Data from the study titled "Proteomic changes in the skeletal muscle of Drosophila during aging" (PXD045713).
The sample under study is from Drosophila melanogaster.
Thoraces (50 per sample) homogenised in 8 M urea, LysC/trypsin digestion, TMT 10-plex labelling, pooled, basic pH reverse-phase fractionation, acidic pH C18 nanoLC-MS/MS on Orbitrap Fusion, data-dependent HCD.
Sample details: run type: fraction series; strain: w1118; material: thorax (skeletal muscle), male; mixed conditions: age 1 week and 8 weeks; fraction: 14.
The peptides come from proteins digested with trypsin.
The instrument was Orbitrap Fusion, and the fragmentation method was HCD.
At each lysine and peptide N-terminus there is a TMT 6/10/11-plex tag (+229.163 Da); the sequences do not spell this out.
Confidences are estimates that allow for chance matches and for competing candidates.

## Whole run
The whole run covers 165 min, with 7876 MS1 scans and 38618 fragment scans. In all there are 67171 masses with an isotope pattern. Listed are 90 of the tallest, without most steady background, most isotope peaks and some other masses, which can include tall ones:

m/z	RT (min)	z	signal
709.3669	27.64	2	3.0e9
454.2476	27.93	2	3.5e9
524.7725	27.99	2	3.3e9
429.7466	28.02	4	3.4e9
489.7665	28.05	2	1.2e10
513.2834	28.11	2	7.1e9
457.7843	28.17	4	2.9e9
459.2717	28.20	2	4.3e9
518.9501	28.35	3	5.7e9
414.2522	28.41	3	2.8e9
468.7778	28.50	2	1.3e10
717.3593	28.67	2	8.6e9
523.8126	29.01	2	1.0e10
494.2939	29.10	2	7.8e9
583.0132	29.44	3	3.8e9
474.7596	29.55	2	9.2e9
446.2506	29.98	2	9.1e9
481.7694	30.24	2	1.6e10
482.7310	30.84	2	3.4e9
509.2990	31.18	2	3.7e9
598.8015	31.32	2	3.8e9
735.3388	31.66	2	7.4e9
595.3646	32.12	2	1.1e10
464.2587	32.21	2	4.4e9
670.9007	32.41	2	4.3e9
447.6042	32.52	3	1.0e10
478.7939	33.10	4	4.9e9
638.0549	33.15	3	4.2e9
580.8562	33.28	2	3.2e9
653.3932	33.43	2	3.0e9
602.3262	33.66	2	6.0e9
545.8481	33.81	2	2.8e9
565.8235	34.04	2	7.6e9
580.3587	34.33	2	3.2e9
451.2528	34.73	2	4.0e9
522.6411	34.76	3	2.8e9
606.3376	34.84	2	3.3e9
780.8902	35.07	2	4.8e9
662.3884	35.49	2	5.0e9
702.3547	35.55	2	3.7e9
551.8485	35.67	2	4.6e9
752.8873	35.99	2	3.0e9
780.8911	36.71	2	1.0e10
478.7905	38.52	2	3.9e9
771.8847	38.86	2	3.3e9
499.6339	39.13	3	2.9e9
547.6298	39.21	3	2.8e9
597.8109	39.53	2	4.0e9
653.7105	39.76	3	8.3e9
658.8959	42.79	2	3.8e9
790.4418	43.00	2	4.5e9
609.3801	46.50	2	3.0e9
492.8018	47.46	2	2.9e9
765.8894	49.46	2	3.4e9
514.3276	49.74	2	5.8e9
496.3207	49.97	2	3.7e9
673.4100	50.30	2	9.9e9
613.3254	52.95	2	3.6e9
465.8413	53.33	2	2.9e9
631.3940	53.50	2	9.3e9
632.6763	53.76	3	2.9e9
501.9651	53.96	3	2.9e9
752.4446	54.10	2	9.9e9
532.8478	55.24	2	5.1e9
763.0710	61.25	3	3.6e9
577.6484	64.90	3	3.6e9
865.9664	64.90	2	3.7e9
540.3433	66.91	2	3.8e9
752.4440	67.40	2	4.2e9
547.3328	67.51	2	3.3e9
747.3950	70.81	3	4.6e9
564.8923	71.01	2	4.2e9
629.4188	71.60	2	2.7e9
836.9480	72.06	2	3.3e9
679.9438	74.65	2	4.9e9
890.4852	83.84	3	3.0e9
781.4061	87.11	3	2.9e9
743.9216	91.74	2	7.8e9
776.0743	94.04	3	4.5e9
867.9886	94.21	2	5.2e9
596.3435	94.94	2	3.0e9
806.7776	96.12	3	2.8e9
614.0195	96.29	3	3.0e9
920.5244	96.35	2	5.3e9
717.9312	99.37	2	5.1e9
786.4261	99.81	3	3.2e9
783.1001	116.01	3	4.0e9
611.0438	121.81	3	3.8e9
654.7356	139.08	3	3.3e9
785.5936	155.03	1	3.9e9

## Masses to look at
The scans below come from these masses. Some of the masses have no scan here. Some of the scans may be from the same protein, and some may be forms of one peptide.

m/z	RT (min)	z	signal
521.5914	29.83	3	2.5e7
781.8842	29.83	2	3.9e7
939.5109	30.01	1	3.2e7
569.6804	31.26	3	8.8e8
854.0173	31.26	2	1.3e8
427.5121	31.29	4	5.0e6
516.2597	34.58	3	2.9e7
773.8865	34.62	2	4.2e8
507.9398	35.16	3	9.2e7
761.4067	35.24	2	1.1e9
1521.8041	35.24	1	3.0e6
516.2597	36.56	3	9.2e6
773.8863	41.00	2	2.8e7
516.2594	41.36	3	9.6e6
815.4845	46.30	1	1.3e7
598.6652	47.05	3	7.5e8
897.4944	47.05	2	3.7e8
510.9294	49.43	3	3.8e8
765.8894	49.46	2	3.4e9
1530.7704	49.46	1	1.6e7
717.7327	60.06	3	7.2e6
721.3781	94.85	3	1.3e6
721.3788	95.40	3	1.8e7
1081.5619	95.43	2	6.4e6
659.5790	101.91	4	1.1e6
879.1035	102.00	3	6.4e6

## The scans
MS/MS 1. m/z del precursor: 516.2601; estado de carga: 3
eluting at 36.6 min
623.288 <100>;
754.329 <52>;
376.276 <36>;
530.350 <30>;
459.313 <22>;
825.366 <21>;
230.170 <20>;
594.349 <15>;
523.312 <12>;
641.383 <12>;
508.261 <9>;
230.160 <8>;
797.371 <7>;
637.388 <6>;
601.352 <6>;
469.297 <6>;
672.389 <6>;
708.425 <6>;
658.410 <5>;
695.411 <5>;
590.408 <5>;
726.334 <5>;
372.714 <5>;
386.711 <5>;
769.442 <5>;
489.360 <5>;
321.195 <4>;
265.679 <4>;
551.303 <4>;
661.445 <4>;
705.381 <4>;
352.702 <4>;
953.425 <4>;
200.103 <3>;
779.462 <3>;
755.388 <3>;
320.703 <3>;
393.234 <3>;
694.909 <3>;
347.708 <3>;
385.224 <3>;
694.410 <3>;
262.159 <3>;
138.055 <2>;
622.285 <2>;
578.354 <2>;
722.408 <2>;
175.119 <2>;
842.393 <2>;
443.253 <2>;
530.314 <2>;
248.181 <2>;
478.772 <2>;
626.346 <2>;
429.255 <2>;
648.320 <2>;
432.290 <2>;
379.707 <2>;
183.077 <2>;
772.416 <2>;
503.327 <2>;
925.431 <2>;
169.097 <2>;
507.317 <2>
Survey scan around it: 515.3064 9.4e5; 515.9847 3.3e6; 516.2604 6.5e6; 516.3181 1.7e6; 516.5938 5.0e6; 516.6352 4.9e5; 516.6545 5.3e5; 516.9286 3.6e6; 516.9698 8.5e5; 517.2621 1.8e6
Candidates:
* YDDMAQAM[Oxidation]K | 99%
Explained peaks:
376.276 → y1 +K
523.312 → y2 +M[Oxidation]
262.159 → y2 2+
594.349 → y3 +A
722.408 → y4 +Q
393.234 → b1 +Y
508.261 → b2 +D
623.288 → b3 +D
754.329 → b4 +M
825.366 → b5 +A
953.425 → b6 +Q
459.313 → y2-CH4SO
230.160 → y2-CH4SO 2+
530.350 → y3-CH4SO
658.410 → y4-CH4SO
705.381 → y4-NH3
726.334 → a4
797.371 → a5
925.431 → a6
200.103 → int. AQ
230.170 → tag ion

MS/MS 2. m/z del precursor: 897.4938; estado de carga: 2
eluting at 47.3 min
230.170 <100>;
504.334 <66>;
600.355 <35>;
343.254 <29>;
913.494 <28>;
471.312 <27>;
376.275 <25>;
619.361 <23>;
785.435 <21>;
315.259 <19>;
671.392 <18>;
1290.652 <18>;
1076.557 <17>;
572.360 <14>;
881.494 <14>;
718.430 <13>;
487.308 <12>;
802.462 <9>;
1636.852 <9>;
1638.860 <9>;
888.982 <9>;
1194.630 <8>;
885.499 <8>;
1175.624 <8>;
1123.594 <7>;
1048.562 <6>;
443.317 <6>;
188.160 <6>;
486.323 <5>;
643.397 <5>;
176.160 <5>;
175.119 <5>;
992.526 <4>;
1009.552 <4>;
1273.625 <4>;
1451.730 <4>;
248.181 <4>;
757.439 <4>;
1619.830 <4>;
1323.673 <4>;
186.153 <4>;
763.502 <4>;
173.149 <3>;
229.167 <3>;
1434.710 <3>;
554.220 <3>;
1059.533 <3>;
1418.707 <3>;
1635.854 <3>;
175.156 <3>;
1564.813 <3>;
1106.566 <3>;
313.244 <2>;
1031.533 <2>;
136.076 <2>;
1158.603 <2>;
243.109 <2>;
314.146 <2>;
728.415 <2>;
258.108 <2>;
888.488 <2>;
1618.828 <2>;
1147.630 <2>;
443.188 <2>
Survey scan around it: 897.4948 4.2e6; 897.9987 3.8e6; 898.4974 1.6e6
Candidates:
* LQEANQYVDQK | 99%
Explained peaks:
376.275 → y1 +K
504.334 → y2 +Q
619.361 → y3 +D
718.430 → y4 +V
881.494 → y5 +Y
1009.552 → y6 +Q
1123.594 → y7 +N
1194.630 → y8 +A
1323.673 → y9 +E
1451.730 → y10 +Q
343.254 → b1 +L
471.312 → b2 +Q
600.355 → b3 +E
671.392 → b4 +A
785.435 → b5 +N
913.494 → b6 +Q
1076.557 → b7 +Y
1175.624 → b8 +V
1290.652 → b9 +D
1418.707 → b10 +Q
486.323 → y2-H2O
487.308 → y2-NH3
992.526 → y6-NH3
1106.566 → y7-NH3
1434.710 → y10-NH3
1059.533 → b7-NH3
1158.603 → b8-NH3
1273.625 → b9-NH3
315.259 → a1
443.317 → a2
572.360 → a3
643.397 → a4
757.439 → a5
885.499 → a6
1048.562 → a7
1147.630 → a8
888.488 → prec-H2O 2+
888.982 → prec-NH3 2+
243.109 → int. NQ
258.108 → int. QE
314.146 → int. ANQ
443.188 → int. QEAN
136.076 → Y immonium
230.170 → tag ion

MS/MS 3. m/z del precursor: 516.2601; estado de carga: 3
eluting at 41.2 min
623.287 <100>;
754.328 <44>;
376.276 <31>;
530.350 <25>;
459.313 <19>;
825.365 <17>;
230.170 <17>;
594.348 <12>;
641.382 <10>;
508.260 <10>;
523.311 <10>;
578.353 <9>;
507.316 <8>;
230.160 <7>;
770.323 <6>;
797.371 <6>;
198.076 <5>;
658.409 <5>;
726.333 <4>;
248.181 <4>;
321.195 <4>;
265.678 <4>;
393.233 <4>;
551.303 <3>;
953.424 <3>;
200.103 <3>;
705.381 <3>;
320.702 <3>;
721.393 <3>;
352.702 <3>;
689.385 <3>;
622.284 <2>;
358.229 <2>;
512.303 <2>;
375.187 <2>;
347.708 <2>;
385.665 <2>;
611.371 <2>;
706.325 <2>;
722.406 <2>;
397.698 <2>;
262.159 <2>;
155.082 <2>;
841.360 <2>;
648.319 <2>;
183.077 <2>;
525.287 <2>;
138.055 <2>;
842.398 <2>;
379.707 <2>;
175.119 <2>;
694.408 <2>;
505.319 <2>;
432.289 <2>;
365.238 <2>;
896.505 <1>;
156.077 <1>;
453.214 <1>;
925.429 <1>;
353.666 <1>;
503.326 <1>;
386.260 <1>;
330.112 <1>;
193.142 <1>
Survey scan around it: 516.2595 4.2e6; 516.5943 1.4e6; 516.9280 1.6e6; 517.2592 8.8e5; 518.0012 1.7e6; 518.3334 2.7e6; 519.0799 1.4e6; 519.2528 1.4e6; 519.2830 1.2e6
Same precursor as scan 1, but 5 min later. The peaks in common include scan 1's b4, b5, b6, y1, y2, y2 2+, y3 and y4.
Candidates:
* YDDMAQAM[Oxidation]K | 99%
Explained peaks:
376.276 → y1 +K
523.311 → y2 +M[Oxidation]
262.159 → y2 2+
594.348 → y3 +A
722.406 → y4 +Q
393.233 → b1 +Y
508.260 → b2 +D
623.287 → b3 +D
754.328 → b4 +M
825.365 → b5 +A
953.424 → b6 +Q
459.313 → y2-CH4SO
230.160 → y2-CH4SO 2+
530.350 → y3-CH4SO
658.409 → y4-CH4SO
705.381 → y4-NH3
365.238 → a1
726.333 → a4
797.371 → a5
925.429 → a6
200.103 → int. AQ
230.170 → tag ion

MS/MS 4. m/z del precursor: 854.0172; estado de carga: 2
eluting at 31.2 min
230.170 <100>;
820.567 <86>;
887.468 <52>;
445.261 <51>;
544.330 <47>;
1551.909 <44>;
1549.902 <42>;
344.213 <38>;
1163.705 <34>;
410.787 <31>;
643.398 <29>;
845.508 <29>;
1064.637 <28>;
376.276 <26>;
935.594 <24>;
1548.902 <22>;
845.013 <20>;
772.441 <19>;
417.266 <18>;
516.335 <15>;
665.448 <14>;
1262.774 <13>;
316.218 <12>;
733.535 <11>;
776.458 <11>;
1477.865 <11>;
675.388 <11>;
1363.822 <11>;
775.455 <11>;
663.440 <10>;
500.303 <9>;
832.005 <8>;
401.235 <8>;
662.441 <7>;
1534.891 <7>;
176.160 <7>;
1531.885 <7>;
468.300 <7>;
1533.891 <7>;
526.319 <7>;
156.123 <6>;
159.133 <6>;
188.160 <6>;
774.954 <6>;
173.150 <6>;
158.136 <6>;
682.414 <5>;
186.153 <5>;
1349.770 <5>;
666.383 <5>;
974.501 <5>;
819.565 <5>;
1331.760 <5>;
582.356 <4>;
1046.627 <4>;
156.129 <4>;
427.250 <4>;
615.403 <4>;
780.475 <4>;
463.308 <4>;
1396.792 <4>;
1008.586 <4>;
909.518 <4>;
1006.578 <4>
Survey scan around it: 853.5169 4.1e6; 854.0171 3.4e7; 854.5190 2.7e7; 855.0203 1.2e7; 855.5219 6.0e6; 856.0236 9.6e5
Candidates:
* NTVVEDSKK | 99%
Explained peaks:
376.276 → y1 +K
733.535 → y2 +K
820.567 → y3 +S
935.594 → y4 +D
468.300 → y4 2+
1064.637 → y5 +E
1163.705 → y6 +V
582.356 → y6 2+
1262.774 → y7 +V
1363.822 → y8 +T
682.414 → y8 2+
344.213 → b1 +N
445.261 → b2 +T
544.330 → b3 +V
643.398 → b4 +V
772.441 → b5 +E
887.468 → b6 +D
974.501 → b7 +S
1331.760 → b8 +K
666.383 → b8 2+
1046.627 → y5-H2O
427.250 → b2-H2O
526.319 → b3-H2O
316.218 → a1
417.266 → a2
516.335 → a3
615.403 → a4
845.013 → prec-H2O 2+
845.508 → prec-NH3 2+
230.170 → tag ion

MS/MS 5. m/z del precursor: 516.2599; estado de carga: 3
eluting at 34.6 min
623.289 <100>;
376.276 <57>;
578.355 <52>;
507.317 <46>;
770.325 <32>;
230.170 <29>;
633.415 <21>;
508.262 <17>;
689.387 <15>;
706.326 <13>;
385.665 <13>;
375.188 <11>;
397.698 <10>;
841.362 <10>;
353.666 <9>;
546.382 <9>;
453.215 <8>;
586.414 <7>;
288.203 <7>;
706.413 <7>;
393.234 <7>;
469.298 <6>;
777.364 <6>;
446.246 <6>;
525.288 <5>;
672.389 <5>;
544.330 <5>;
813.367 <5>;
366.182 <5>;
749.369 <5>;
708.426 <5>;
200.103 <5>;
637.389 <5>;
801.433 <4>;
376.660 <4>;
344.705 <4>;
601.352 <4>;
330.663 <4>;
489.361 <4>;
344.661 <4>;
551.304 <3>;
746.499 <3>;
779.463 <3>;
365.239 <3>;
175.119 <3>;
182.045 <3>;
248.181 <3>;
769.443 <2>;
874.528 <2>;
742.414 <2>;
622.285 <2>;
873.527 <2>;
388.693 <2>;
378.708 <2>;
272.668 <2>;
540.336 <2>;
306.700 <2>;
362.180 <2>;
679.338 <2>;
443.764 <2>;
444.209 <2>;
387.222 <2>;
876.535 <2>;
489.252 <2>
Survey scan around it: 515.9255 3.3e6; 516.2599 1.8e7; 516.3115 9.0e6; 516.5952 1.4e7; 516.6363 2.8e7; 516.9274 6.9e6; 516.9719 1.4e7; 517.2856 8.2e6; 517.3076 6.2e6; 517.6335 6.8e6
The same precursor as scan 1, but 2 min earlier. A modification may sit on another residue here, which would move the fragments between the two sites. Recurring here: that scan's b1, b2, b3 and y1.
Candidates:
* YDDM[Oxidation]AQAMK | 99%
Explained peaks:
376.276 → y1 +K
507.317 → y2 +M
578.355 → y3 +A
706.413 → y4 +Q
393.234 → b1 +Y
508.262 → b2 +D
623.289 → b3 +D
770.325 → b4 +M[Oxidation]
841.362 → b5 +A
689.387 → y4-NH3
706.326 → b4-CH4SO
777.364 → b5-CH4SO
365.239 → a1
813.367 → a5
200.103 → int. AQ
230.170 → tag ion

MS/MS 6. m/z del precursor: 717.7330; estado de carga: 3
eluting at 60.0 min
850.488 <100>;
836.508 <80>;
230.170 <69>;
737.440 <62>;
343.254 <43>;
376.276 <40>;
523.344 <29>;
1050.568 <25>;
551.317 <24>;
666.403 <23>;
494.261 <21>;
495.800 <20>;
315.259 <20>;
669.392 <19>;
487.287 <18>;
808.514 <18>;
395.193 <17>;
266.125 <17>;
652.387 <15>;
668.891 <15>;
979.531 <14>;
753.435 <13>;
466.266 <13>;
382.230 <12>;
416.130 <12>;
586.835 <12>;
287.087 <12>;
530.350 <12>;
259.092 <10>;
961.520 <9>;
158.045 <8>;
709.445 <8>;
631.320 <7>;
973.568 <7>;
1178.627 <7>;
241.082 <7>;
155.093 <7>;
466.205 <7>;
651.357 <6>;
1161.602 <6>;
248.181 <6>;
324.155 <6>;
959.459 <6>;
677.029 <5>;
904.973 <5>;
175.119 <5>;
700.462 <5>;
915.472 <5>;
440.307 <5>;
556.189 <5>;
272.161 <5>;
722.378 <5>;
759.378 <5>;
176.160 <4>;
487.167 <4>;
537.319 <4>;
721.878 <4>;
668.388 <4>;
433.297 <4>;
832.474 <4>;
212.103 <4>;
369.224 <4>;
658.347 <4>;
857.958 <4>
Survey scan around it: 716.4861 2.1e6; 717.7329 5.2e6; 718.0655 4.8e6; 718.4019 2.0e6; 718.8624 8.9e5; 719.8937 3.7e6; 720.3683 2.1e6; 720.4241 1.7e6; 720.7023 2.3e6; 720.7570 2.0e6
Candidates:
* LPPEAVHQAEPTEFK | 99%
Explained peaks:
376.276 → y1 +K
523.344 → y2 +F
652.387 → y3 +E
753.435 → y4 +T
850.488 → y5 +P
979.531 → y6 +E
1050.568 → y7 +A
1178.627 → y8 +Q
658.347 → y9 2+ +H
904.973 → y14 2+
343.254 → b1 +L
440.307 → b2 +P
666.403 → b4 +PE
737.440 → b5 +A
836.508 → b6 +V
973.568 → b7 +H
487.287 → b7 2+
551.317 → b8 2+ +Q
586.835 → b9 2+ +A
651.357 → b10 2+ +E
832.474 → y5-H2O
961.520 → y6-H2O
1161.602 → y8-NH3
315.259 → a1
709.445 → a5
808.514 → a6
266.125 → int. HQ
324.155 → int. PPE
395.193 → int. PPEA
466.205 → int. HQAE
494.261 → int. PPEAV
631.320 → int. PPEAVH
230.170 → tag ion

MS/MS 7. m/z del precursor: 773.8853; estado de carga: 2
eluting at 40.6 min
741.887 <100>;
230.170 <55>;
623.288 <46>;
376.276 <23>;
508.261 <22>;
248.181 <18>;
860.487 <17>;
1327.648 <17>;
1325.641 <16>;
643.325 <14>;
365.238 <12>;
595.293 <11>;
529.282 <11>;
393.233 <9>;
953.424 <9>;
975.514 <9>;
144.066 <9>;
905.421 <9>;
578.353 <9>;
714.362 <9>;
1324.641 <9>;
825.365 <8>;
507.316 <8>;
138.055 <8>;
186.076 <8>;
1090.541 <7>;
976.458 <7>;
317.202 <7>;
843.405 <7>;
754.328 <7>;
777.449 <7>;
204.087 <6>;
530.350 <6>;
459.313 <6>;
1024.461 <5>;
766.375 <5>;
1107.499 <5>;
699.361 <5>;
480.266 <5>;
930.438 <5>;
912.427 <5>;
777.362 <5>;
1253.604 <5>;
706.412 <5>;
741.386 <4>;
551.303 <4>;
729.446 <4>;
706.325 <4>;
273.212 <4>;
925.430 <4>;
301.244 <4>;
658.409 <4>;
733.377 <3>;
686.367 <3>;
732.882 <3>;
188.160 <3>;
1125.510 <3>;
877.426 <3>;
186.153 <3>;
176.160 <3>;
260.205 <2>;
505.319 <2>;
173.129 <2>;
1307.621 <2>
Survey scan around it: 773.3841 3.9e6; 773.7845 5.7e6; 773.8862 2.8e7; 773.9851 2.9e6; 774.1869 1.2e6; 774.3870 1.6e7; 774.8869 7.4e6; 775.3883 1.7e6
Same neutral mass as scan 5, at another charge, but 6 min later. Shared peaks include that scan's b1, b2, b3, y1, y2, y3 and y4.
Candidates:
* YDDM[Oxidation]AQAMK | 85%
* YDDMAQAM[Oxidation]K | 10%
The fragments leave the site open.
Explained peaks (first sequence):
376.276 → y1 +K
507.316 → y2 +M
578.353 → y3 +A
706.412 → y4 +Q
777.449 → y5 +A
393.233 → b1 +Y
508.261 → b2 +D
623.288 → b3 +D
860.487 → y6-CH4SO
975.514 → y7-CH4SO
1090.541 → y8-CH4SO
706.325 → b4-CH4SO
777.362 → b5-CH4SO
905.421 → b6-CH4SO
976.458 → b7-CH4SO
1107.499 → b8-CH4SO
365.238 → a1
480.266 → a2
595.293 → a3
741.887 → prec-CH4SO 2+
230.170 → tag ion

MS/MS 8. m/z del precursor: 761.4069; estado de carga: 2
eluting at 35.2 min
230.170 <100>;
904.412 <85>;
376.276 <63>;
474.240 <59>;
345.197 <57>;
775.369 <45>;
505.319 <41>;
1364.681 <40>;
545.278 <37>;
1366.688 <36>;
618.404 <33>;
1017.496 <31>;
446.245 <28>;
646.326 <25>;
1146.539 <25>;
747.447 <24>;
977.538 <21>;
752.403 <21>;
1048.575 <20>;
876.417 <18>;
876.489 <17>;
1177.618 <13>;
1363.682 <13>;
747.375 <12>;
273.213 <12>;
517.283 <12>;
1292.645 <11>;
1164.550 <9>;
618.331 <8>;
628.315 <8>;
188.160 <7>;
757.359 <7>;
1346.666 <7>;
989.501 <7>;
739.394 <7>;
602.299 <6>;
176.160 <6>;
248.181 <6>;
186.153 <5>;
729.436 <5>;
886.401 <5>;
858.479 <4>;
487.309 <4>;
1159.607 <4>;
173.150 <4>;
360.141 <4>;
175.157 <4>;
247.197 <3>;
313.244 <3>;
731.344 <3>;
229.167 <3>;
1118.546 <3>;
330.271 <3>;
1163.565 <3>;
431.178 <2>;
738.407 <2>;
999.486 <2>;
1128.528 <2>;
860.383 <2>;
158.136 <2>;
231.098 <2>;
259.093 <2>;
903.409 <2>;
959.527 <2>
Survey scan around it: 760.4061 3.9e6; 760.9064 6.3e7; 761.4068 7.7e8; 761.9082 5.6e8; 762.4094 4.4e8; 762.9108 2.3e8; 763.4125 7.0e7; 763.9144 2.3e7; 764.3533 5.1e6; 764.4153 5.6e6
Candidates:
* DEATEEIEK | 99%
Explained peaks:
376.276 → y1 +K
505.319 → y2 +E
618.404 → y3 +I
747.447 → y4 +E
876.489 → y5 +E
977.538 → y6 +T
1048.575 → y7 +A
1177.618 → y8 +E
345.197 → b1 +D
474.240 → b2 +E
545.278 → b3 +A
646.326 → b4 +T
775.369 → b5 +E
904.412 → b6 +E
1017.496 → b7 +I
1146.539 → b8 +E
487.309 → y2-H2O
729.436 → y4-H2O
858.479 → y5-H2O
959.527 → y6-H2O
1159.607 → y8-H2O
628.315 → b4-H2O
757.359 → b5-H2O
886.401 → b6-H2O
999.486 → b7-H2O
1128.528 → b8-H2O
446.245 → a2
517.283 → a3
618.331 → a4
747.375 → a5
876.417 → a6
989.501 → a7
1118.546 → a8
752.403 → prec-H2O 2+
231.098 → int. TE
259.093 → int. EE
360.141 → int. TEE
431.178 → int. EATE
230.170 → tag ion

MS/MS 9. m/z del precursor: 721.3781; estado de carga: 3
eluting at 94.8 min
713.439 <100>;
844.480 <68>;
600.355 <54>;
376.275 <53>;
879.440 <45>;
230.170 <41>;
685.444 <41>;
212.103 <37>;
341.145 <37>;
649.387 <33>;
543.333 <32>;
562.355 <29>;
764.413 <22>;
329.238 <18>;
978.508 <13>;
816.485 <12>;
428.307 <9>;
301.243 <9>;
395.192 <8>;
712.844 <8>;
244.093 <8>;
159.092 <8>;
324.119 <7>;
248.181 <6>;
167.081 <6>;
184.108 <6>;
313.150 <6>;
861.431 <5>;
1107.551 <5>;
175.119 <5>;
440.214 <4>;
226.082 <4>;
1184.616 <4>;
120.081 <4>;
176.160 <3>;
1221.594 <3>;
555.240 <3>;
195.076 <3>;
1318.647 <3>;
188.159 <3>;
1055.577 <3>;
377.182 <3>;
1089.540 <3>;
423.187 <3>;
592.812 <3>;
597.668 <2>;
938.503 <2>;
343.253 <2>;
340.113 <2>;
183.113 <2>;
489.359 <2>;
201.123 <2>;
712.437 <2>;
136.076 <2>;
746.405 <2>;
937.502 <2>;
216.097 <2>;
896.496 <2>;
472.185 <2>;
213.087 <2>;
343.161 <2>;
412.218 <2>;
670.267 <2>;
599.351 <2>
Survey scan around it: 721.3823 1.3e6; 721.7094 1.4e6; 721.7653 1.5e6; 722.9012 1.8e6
Candidates:
* VVDGLMPNEVDDSWK | 99%
Explained peaks:
376.275 → y1 +K
562.355 → y2 +W
649.387 → y3 +S
764.413 → y4 +D
879.440 → y5 +D
978.508 → y6 +V
1107.551 → y7 +E
1221.594 → y8 +N
1318.647 → y9 +P
329.238 → b1 +V
428.307 → b2 +V
543.333 → b3 +D
600.355 → b4 +G
713.439 → b5 +L
844.480 → b6 +M
1055.577 → b8 +PN
1184.616 → b9 +E
746.405 → y4-H2O
861.431 → y5-H2O
1089.540 → y7-H2O
301.243 → a1
685.444 → a5
816.485 → a6
184.108 → int. PN-CO
212.103 → int. PN
216.097 → int. NE-CO
226.082 → int. NE-H2O
244.093 → int. NE
341.145 → int. PNE
343.161 → int. NEV
440.214 → int. PNEV
472.185 → int. MPNE
555.240 → int. PNEVD
670.267 → int. PNEVDD
159.092 → W immonium
230.170 → tag ion

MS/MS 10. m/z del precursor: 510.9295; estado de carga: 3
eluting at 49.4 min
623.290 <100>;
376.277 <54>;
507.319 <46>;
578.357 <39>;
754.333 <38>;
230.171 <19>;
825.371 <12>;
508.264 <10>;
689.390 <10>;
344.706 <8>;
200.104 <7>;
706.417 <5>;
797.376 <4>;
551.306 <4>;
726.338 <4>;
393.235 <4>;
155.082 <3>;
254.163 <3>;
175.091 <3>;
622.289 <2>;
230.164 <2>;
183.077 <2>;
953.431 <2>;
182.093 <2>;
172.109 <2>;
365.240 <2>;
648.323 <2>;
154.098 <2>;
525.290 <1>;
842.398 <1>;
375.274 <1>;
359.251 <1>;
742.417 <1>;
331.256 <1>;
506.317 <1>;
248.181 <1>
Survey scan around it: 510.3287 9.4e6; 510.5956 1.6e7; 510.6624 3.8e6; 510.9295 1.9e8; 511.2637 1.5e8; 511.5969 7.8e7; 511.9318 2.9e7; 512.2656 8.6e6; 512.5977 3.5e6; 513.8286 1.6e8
Relative to scan 7, the neutral mass is about 15.99 Da lighter. Recurring here: scan 7's b1, b2, b3, y1, y2, y3 and y4.
Candidates:
* YDDMAQAMK | 99%
Explained peaks:
376.277 → y1 +K
507.319 → y2 +M
254.163 → y2 2+
578.357 → y3 +A
706.417 → y4 +Q
393.235 → b1 +Y
508.264 → b2 +D
623.290 → b3 +D
754.333 → b4 +M
825.371 → b5 +A
953.431 → b6 +Q
359.251 → y1-NH3
689.390 → y4-NH3
365.240 → a1
726.338 → a4
797.376 → a5
172.109 → int. AQ-CO
200.104 → int. AQ
230.171 → tag ion

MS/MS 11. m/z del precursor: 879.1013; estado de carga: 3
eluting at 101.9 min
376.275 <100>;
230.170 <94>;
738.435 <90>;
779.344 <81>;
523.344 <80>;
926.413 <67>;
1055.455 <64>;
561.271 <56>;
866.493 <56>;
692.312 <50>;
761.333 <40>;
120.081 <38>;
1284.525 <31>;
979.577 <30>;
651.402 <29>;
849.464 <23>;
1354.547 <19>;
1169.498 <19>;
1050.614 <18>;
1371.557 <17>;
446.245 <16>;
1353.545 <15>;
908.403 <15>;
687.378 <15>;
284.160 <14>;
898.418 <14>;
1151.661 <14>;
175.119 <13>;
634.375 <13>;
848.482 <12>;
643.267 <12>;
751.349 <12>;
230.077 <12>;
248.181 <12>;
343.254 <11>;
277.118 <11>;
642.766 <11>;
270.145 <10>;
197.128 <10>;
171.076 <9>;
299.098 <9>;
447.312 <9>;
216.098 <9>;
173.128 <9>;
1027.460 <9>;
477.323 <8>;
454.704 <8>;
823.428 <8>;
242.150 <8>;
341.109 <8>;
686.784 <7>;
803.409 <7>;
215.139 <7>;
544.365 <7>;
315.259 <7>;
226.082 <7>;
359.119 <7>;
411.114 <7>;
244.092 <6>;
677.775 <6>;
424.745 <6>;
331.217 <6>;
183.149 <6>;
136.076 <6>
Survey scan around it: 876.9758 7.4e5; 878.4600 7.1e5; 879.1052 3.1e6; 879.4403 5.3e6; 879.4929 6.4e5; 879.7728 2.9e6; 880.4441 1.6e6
Candidates:
* TDDMSFENDSLTAIQSQFK | 99%
Explained peaks:
376.275 → y1 +K
523.344 → y2 +F
651.402 → y3 +Q
738.435 → y4 +S
866.493 → y5 +Q
979.577 → y6 +I
1050.614 → y7 +A
1151.661 → y8 +T
331.217 → b1 +T
446.245 → b2 +D
561.271 → b3 +D
692.312 → b4 +M
779.344 → b5 +S
926.413 → b6 +F
1055.455 → b7 +E
1169.498 → b8 +N
1284.525 → b9 +D
1371.557 → b10 +S
634.375 → y3-NH3
848.482 → y5-H2O
849.464 → y5-NH3
424.745 → y5-H2O 2+
761.333 → b5-H2O
908.403 → b6-H2O
1353.545 → b10-H2O
751.349 → a5
898.418 → a6
1027.460 → a7
197.128 → int. LT-H2O
215.139 → int. LT
216.098 → int. QS
226.082 → int. EN-H2O
230.077 → int. ND
242.150 → int. IQ
244.092 → int. EN
277.118 → int. FE
341.109 → int. END-H2O
359.119 → int. END
120.081 → F immonium
230.170 → tag ion
1354.547 → b10-H2O M+1

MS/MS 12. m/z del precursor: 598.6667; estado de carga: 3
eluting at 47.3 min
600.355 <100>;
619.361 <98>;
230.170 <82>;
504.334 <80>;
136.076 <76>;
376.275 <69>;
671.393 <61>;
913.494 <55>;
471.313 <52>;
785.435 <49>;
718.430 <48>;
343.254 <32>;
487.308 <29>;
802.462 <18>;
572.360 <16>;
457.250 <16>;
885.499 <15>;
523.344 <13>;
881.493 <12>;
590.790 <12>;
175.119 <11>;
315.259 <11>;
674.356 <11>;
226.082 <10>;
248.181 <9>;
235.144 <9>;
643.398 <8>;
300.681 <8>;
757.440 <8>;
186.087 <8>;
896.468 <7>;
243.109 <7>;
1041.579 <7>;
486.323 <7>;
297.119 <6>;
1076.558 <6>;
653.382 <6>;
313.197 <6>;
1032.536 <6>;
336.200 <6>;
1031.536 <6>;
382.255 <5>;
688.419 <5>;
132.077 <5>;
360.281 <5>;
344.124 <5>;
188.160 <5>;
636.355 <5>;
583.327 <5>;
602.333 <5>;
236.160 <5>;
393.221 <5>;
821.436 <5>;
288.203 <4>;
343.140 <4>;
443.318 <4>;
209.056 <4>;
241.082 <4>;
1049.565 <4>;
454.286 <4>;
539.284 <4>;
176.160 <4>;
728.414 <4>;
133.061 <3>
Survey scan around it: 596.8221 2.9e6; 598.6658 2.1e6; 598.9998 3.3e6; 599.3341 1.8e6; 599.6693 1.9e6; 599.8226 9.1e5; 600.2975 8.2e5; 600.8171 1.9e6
Same neutral mass as scan 2, in a different charge state and at about the same time. The peaks in common include that scan's b5, b6, b7, y1, y2, y3, y4 and y5.
Candidates:
* LQEANQYVDQK | 99%
Explained peaks:
376.275 → y1 +K
504.334 → y2 +Q
619.361 → y3 +D
718.430 → y4 +V
881.493 → y5 +Y
343.254 → b1 +L
471.313 → b2 +Q
600.355 → b3 +E
671.393 → b4 +A
785.435 → b5 +N
913.494 → b6 +Q
1076.558 → b7 +Y
486.323 → y2-H2O
487.308 → y2-NH3
602.333 → y3-NH3
454.286 → b2-NH3
583.327 → b3-NH3
653.382 → b4-H2O
896.468 → b6-NH3
315.259 → a1
443.318 → a2
572.360 → a3
643.398 → a4
757.440 → a5
885.499 → a6
186.087 → int. AN
243.109 → int. NQ
136.076 → Y immonium
230.170 → tag ion

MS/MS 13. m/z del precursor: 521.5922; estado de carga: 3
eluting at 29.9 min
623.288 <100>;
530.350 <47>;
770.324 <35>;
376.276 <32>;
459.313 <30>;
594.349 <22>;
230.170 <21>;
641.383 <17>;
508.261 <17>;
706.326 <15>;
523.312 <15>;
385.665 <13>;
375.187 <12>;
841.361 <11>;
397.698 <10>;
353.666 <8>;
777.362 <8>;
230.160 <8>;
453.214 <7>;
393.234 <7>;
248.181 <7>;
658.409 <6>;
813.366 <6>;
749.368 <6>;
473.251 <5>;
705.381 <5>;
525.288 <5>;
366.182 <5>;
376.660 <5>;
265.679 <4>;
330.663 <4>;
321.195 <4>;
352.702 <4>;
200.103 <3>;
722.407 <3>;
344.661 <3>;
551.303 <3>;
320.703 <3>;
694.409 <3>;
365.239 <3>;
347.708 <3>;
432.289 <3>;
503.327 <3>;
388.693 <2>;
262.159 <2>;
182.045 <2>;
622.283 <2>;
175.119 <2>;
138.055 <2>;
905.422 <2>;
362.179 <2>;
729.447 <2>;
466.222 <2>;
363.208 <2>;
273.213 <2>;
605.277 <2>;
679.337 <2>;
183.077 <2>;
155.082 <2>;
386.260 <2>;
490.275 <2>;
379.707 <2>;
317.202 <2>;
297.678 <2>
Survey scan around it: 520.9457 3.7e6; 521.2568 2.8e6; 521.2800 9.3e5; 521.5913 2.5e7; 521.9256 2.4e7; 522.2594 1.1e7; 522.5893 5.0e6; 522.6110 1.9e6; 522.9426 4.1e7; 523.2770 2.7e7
Relative to scan 1, the neutral mass is about 16.00 Da heavier. The peaks in common include that scan's b1, b2, b3, y1, y2, y2 2+, y3 and y4. Shifted by that mass: scan 1's b4 to 770.324, b5 to 841.361.
Candidates:
* YDDM[Oxidation]AQAM[Oxidation]K | 99%
Explained peaks:
376.276 → y1 +K
523.312 → y2 +M[Oxidation]
262.159 → y2 2+
594.349 → y3 +A
297.678 → y3 2+
722.407 → y4 +Q
393.234 → b1 +Y
508.261 → b2 +D
623.288 → b3 +D
770.324 → b4 +M[Oxidation]
841.361 → b5 +A
459.313 → y2-CH4SO
230.160 → y2-CH4SO 2+
530.350 → y3-CH4SO
265.679 → y3-CH4SO 2+
658.409 → y4-CH4SO
705.381 → y4-NH3
729.447 → y5-CH4SO
605.277 → b3-H2O
706.326 → b4-CH4SO
777.362 → b5-CH4SO
905.422 → b6-CH4SO
365.239 → a1
813.366 → a5
200.103 → int. AQ
230.170 → tag ion

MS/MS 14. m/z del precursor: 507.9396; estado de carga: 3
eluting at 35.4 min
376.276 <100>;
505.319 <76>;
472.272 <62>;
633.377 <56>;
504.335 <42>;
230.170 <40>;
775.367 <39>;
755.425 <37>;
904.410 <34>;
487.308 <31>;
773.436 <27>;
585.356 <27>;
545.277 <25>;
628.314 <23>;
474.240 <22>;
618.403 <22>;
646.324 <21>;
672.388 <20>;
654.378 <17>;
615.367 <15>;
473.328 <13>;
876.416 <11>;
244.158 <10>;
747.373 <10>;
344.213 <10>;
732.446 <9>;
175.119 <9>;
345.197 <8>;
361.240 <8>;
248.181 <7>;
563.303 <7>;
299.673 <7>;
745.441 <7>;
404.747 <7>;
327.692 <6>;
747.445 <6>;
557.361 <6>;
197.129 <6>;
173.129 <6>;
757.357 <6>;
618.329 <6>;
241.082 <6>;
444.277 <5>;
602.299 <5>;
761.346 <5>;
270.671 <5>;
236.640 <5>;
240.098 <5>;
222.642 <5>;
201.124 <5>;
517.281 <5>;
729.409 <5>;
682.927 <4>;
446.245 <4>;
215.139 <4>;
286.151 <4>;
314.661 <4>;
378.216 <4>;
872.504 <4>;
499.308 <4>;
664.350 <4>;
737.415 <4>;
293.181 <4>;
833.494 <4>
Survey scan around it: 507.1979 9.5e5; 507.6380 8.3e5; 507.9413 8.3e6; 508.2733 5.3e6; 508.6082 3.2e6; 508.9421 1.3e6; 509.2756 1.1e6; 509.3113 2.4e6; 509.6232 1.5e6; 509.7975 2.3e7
Same neutral mass as scan 8, at another charge and at about the same time. The peaks in common include that scan's b3, b4, b5, b6, y1, y2, y3 and y4.
Candidates:
* DEATEEIEK | 99%
Explained peaks:
376.276 → y1 +K
505.319 → y2 +E
618.403 → y3 +I
747.445 → y4 +E
345.197 → b1 +D
474.240 → b2 +E
545.277 → b3 +A
646.324 → b4 +T
775.367 → b5 +E
904.410 → b6 +E
487.308 → y2-H2O
244.158 → y2-H2O 2+
628.314 → b4-H2O
757.357 → b5-H2O
446.245 → a2
517.281 → a3
618.329 → a4
747.373 → a5
876.416 → a6
230.170 → tag ion

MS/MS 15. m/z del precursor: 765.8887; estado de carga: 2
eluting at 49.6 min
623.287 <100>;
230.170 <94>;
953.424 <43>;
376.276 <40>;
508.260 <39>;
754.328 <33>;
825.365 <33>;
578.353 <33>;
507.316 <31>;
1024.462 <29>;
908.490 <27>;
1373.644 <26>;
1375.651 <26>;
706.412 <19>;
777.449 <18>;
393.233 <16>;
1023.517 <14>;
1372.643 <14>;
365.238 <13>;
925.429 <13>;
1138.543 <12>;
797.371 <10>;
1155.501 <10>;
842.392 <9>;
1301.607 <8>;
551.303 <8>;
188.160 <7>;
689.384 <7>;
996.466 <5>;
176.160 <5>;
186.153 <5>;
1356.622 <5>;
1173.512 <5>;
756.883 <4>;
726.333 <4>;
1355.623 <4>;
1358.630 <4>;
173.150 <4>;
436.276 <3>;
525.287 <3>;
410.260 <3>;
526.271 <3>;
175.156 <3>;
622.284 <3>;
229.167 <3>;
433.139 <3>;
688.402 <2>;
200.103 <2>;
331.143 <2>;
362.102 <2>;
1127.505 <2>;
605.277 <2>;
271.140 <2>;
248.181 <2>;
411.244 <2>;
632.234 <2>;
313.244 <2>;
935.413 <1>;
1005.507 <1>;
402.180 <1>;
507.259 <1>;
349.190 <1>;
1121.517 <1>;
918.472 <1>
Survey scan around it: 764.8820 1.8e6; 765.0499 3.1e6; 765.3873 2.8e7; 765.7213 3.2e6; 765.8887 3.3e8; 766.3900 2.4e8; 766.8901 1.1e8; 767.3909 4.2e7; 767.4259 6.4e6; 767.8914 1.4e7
Same neutral mass as scan 10, in a different charge state and at about the same time. The peaks in common include that scan's b3, b4, b5, b6, y1, y2, y3 and y4.
Candidates:
* YDDMAQAMK | 99%
Explained peaks:
376.276 → y1 +K
507.316 → y2 +M
578.353 → y3 +A
706.412 → y4 +Q
777.449 → y5 +A
908.490 → y6 +M
1023.517 → y7 +D
1138.543 → y8 +D
393.233 → b1 +Y
508.260 → b2 +D
623.287 → b3 +D
754.328 → b4 +M
825.365 → b5 +A
953.424 → b6 +Q
1024.462 → b7 +A
1155.501 → b8 +M
688.402 → y4-H2O
689.384 → y4-NH3
1005.507 → y7-H2O
1121.517 → y8-NH3
605.277 → b3-H2O
935.413 → b6-H2O
365.238 → a1
726.333 → a4
797.371 → a5
925.429 → a6
996.466 → a7
1127.505 → a8
756.883 → prec-H2O 2+
200.103 → int. AQ
271.140 → int. AQA
331.143 → int. MAQ
362.102 → int. DDM
402.180 → int. MAQA
433.139 → int. DDMA
230.170 → tag ion

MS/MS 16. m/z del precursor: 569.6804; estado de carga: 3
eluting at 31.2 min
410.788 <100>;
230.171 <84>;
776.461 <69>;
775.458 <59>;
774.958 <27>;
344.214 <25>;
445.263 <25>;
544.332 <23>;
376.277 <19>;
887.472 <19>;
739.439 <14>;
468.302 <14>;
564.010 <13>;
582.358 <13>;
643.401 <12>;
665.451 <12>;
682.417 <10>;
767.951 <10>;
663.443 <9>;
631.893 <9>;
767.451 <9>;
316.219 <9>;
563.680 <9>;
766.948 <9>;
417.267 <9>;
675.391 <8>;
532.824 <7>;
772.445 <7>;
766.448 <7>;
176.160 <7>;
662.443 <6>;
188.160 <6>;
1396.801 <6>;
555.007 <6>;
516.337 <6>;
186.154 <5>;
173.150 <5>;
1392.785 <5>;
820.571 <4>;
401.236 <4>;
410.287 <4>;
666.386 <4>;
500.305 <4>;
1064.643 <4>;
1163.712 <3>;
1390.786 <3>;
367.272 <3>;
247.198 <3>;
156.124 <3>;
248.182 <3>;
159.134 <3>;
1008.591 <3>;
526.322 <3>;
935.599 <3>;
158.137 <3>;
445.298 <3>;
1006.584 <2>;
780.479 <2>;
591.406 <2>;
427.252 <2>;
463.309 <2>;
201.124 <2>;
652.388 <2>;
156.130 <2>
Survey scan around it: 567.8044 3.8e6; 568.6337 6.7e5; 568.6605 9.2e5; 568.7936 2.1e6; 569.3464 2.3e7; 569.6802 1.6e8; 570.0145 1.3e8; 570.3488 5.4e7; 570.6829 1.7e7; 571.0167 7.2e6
Same neutral mass as scan 4, in a different charge state and at about the same time. Shared peaks include that scan's y1, y3, y4, y4 2+, y5, y6, y6 2+ and y8 2+.
Candidates:
* NTVVEDSKK | 99%
Explained peaks:
376.277 → y1 +K
367.272 → y2 2+ +K
820.571 → y3 +S
410.788 → y3 2+
935.599 → y4 +D
468.302 → y4 2+
1064.643 → y5 +E
532.824 → y5 2+
1163.712 → y6 +V
582.358 → y6 2+
631.893 → y7 2+ +V
682.417 → y8 2+ +T
344.214 → b1 +N
445.263 → b2 +T
544.332 → b3 +V
643.401 → b4 +V
772.445 → b5 +E
887.472 → b6 +D
666.386 → b8 2+ +SK
427.252 → b2-H2O
526.322 → b3-H2O
316.219 → a1
417.267 → a2
516.337 → a3
563.680 → prec-H2O 3+
564.010 → prec-NH3 3+
201.124 → int. TV
445.298 → int. SK
230.171 → tag ion

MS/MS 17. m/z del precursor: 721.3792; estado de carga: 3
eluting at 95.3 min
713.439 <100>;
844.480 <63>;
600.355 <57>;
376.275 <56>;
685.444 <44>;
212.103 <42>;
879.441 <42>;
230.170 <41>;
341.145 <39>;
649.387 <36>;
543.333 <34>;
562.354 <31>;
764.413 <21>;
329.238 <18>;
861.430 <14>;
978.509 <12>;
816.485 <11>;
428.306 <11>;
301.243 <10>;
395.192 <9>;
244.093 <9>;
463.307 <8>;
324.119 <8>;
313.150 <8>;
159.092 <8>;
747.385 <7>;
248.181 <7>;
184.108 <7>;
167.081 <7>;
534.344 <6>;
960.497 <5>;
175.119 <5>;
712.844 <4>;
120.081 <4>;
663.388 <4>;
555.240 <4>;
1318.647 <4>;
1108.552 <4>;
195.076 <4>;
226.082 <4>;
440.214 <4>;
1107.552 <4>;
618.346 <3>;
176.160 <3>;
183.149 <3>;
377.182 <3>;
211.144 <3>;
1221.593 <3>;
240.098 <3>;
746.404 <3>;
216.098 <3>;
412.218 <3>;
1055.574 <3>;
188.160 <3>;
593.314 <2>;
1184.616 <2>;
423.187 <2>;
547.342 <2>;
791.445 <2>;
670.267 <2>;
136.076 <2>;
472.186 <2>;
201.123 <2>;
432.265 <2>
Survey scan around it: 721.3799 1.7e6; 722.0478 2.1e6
Same precursor as scan 9 and at about the same time. Shared peaks include that scan's y2, y3, y4, y5, y6, y7, y8 and y9.
Candidates:
* VVDGLMPNEVDDSWK | 99%
Explained peaks:
376.275 → y1 +K
562.354 → y2 +W
649.387 → y3 +S
764.413 → y4 +D
879.441 → y5 +D
978.509 → y6 +V
1107.552 → y7 +E
1221.593 → y8 +N
1318.647 → y9 +P
329.238 → b1 +V
428.306 → b2 +V
543.333 → b3 +D
600.355 → b4 +G
713.439 → b5 +L
844.480 → b6 +M
1055.574 → b8 +PN
1184.616 → b9 +E
746.404 → y4-H2O
747.385 → y4-NH3
861.430 → y5-H2O
960.497 → y6-H2O
301.243 → a1
685.444 → a5
816.485 → a6
184.108 → int. PN-CO
212.103 → int. PN
216.098 → int. NE-CO
226.082 → int. NE-H2O
244.093 → int. NE
341.145 → int. PNE
440.214 → int. PNEV
472.186 → int. MPNE
555.240 → int. PNEVD
670.267 → int. PNEVDD
159.092 → W immonium
230.170 → tag ion
1108.552 → y7 M+1

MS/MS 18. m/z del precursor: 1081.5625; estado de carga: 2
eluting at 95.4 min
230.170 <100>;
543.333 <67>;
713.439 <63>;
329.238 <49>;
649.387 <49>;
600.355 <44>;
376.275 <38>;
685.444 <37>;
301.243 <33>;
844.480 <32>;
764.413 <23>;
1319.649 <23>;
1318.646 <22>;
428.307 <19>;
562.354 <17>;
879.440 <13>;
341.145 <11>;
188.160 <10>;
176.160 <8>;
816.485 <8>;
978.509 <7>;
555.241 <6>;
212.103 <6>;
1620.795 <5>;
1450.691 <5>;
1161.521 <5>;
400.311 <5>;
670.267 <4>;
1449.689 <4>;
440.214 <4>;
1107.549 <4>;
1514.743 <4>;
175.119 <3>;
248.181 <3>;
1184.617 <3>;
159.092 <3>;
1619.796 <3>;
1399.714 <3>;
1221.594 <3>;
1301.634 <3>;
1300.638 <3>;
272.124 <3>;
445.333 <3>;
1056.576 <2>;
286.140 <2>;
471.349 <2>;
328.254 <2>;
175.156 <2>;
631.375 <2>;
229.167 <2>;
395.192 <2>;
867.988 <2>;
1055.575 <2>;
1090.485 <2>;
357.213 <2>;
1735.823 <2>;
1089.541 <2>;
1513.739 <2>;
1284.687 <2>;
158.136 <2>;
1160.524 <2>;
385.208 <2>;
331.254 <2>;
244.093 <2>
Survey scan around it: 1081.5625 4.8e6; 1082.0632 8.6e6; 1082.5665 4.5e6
The same neutral mass as scan 9, in a different charge state. Shared peaks include that scan's y2, y3, y4, y5, y6, y7, y8 and y9.
Candidates:
* VVDGLMPNEVDDSWK | 99%
Explained peaks:
376.275 → y1 +K
562.354 → y2 +W
649.387 → y3 +S
764.413 → y4 +D
879.440 → y5 +D
978.509 → y6 +V
1107.549 → y7 +E
1221.594 → y8 +N
1318.646 → y9 +P
1449.689 → y10 +M
1619.796 → y12 +GL
329.238 → b1 +V
428.307 → b2 +V
543.333 → b3 +D
600.355 → b4 +G
713.439 → b5 +L
844.480 → b6 +M
1055.575 → b8 +PN
1184.617 → b9 +E
1513.739 → b12 +VDD
631.375 → y3-H2O
1089.541 → y7-H2O
1300.638 → y9-H2O
301.243 → a1
400.311 → a2
685.444 → a5
816.485 → a6
212.103 → int. PN
244.093 → int. NE
272.124 → int. VDG
286.140 → int. DGL
341.145 → int. PNE
385.208 → int. VDGL
440.214 → int. PNEV
555.241 → int. PNEVD
670.267 → int. PNEVDD
159.092 → W immonium
230.170 → tag ion
1301.634 → y9-H2O M+1
1319.649 → y9 M+1
1450.691 → y10 M+1
1620.795 → y12 M+1

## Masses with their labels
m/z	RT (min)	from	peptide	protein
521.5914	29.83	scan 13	YDDM[Oxidation]AQAM[Oxidation]K	14-3-3zeta (or a close relative)
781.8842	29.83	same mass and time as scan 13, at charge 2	YDDM[Oxidation]AQAM[Oxidation]K	14-3-3zeta (or a close relative)
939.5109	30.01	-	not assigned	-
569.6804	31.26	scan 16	NTVVEDSKK	14-3-3zeta
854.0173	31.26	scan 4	NTVVEDSKK	14-3-3zeta
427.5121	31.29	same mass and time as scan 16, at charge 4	NTVVEDSKK	14-3-3zeta
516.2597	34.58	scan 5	YDDM[Oxidation]AQAMK	14-3-3zeta (or a close relative)
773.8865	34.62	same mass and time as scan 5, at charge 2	YDDM[Oxidation]AQAMK	14-3-3zeta (or a close relative)
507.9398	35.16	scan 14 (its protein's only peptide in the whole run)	DEATEEIEK	Vha13 (rests on one peptide)
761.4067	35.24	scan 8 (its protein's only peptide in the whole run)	DEATEEIEK	Vha13 (rests on one peptide)
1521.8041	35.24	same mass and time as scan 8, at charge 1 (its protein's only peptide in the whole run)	DEATEEIEK	Vha13 (rests on one peptide)
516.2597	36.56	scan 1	YDDMAQAM[Oxidation]K	14-3-3zeta (or a close relative)
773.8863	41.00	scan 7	YDDM[Oxidation]AQAMK (site uncertain)	14-3-3zeta (or a close relative)
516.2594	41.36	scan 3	YDDMAQAM[Oxidation]K	14-3-3zeta (or a close relative)
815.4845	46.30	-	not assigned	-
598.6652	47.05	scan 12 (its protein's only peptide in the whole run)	LQEANQYVDQK	RH51979p (Q8IGD2) (rests on one peptide)
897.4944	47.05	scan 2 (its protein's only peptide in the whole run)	LQEANQYVDQK	RH51979p (Q8IGD2) (rests on one peptide)
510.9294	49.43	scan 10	YDDMAQAMK	14-3-3zeta (or a close relative)
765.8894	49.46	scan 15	YDDMAQAMK	14-3-3zeta (or a close relative)
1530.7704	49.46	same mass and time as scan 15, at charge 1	YDDMAQAMK	14-3-3zeta (or a close relative)
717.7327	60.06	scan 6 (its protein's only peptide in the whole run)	LPPEAVHQAEPTEFK	RE36966p (Q9VUQ7) (rests on one peptide)
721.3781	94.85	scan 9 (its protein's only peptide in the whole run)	VVDGLMPNEVDDSWK	GIP (rests on one peptide)
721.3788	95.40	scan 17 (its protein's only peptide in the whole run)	VVDGLMPNEVDDSWK	GIP (rests on one peptide)
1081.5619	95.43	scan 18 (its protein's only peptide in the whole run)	VVDGLMPNEVDDSWK	GIP (rests on one peptide)
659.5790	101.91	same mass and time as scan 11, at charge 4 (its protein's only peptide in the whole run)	TDDMSFENDSLTAIQSQFK	BicD (rests on one peptide)
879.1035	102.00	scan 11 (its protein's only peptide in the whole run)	TDDMSFENDSLTAIQSQFK	BicD (rests on one peptide)

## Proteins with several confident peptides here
- Scans 1, 3, 4, 5, 7, 10, 13, 15 and 16: 2 peptides of Isoform C of 14-3-3 protein zeta (14-3-3zeta, P29310-3). These scans cover residues 22-30 and 142-150 of its 248 residues. 1 of the peptides could also come from a close relative.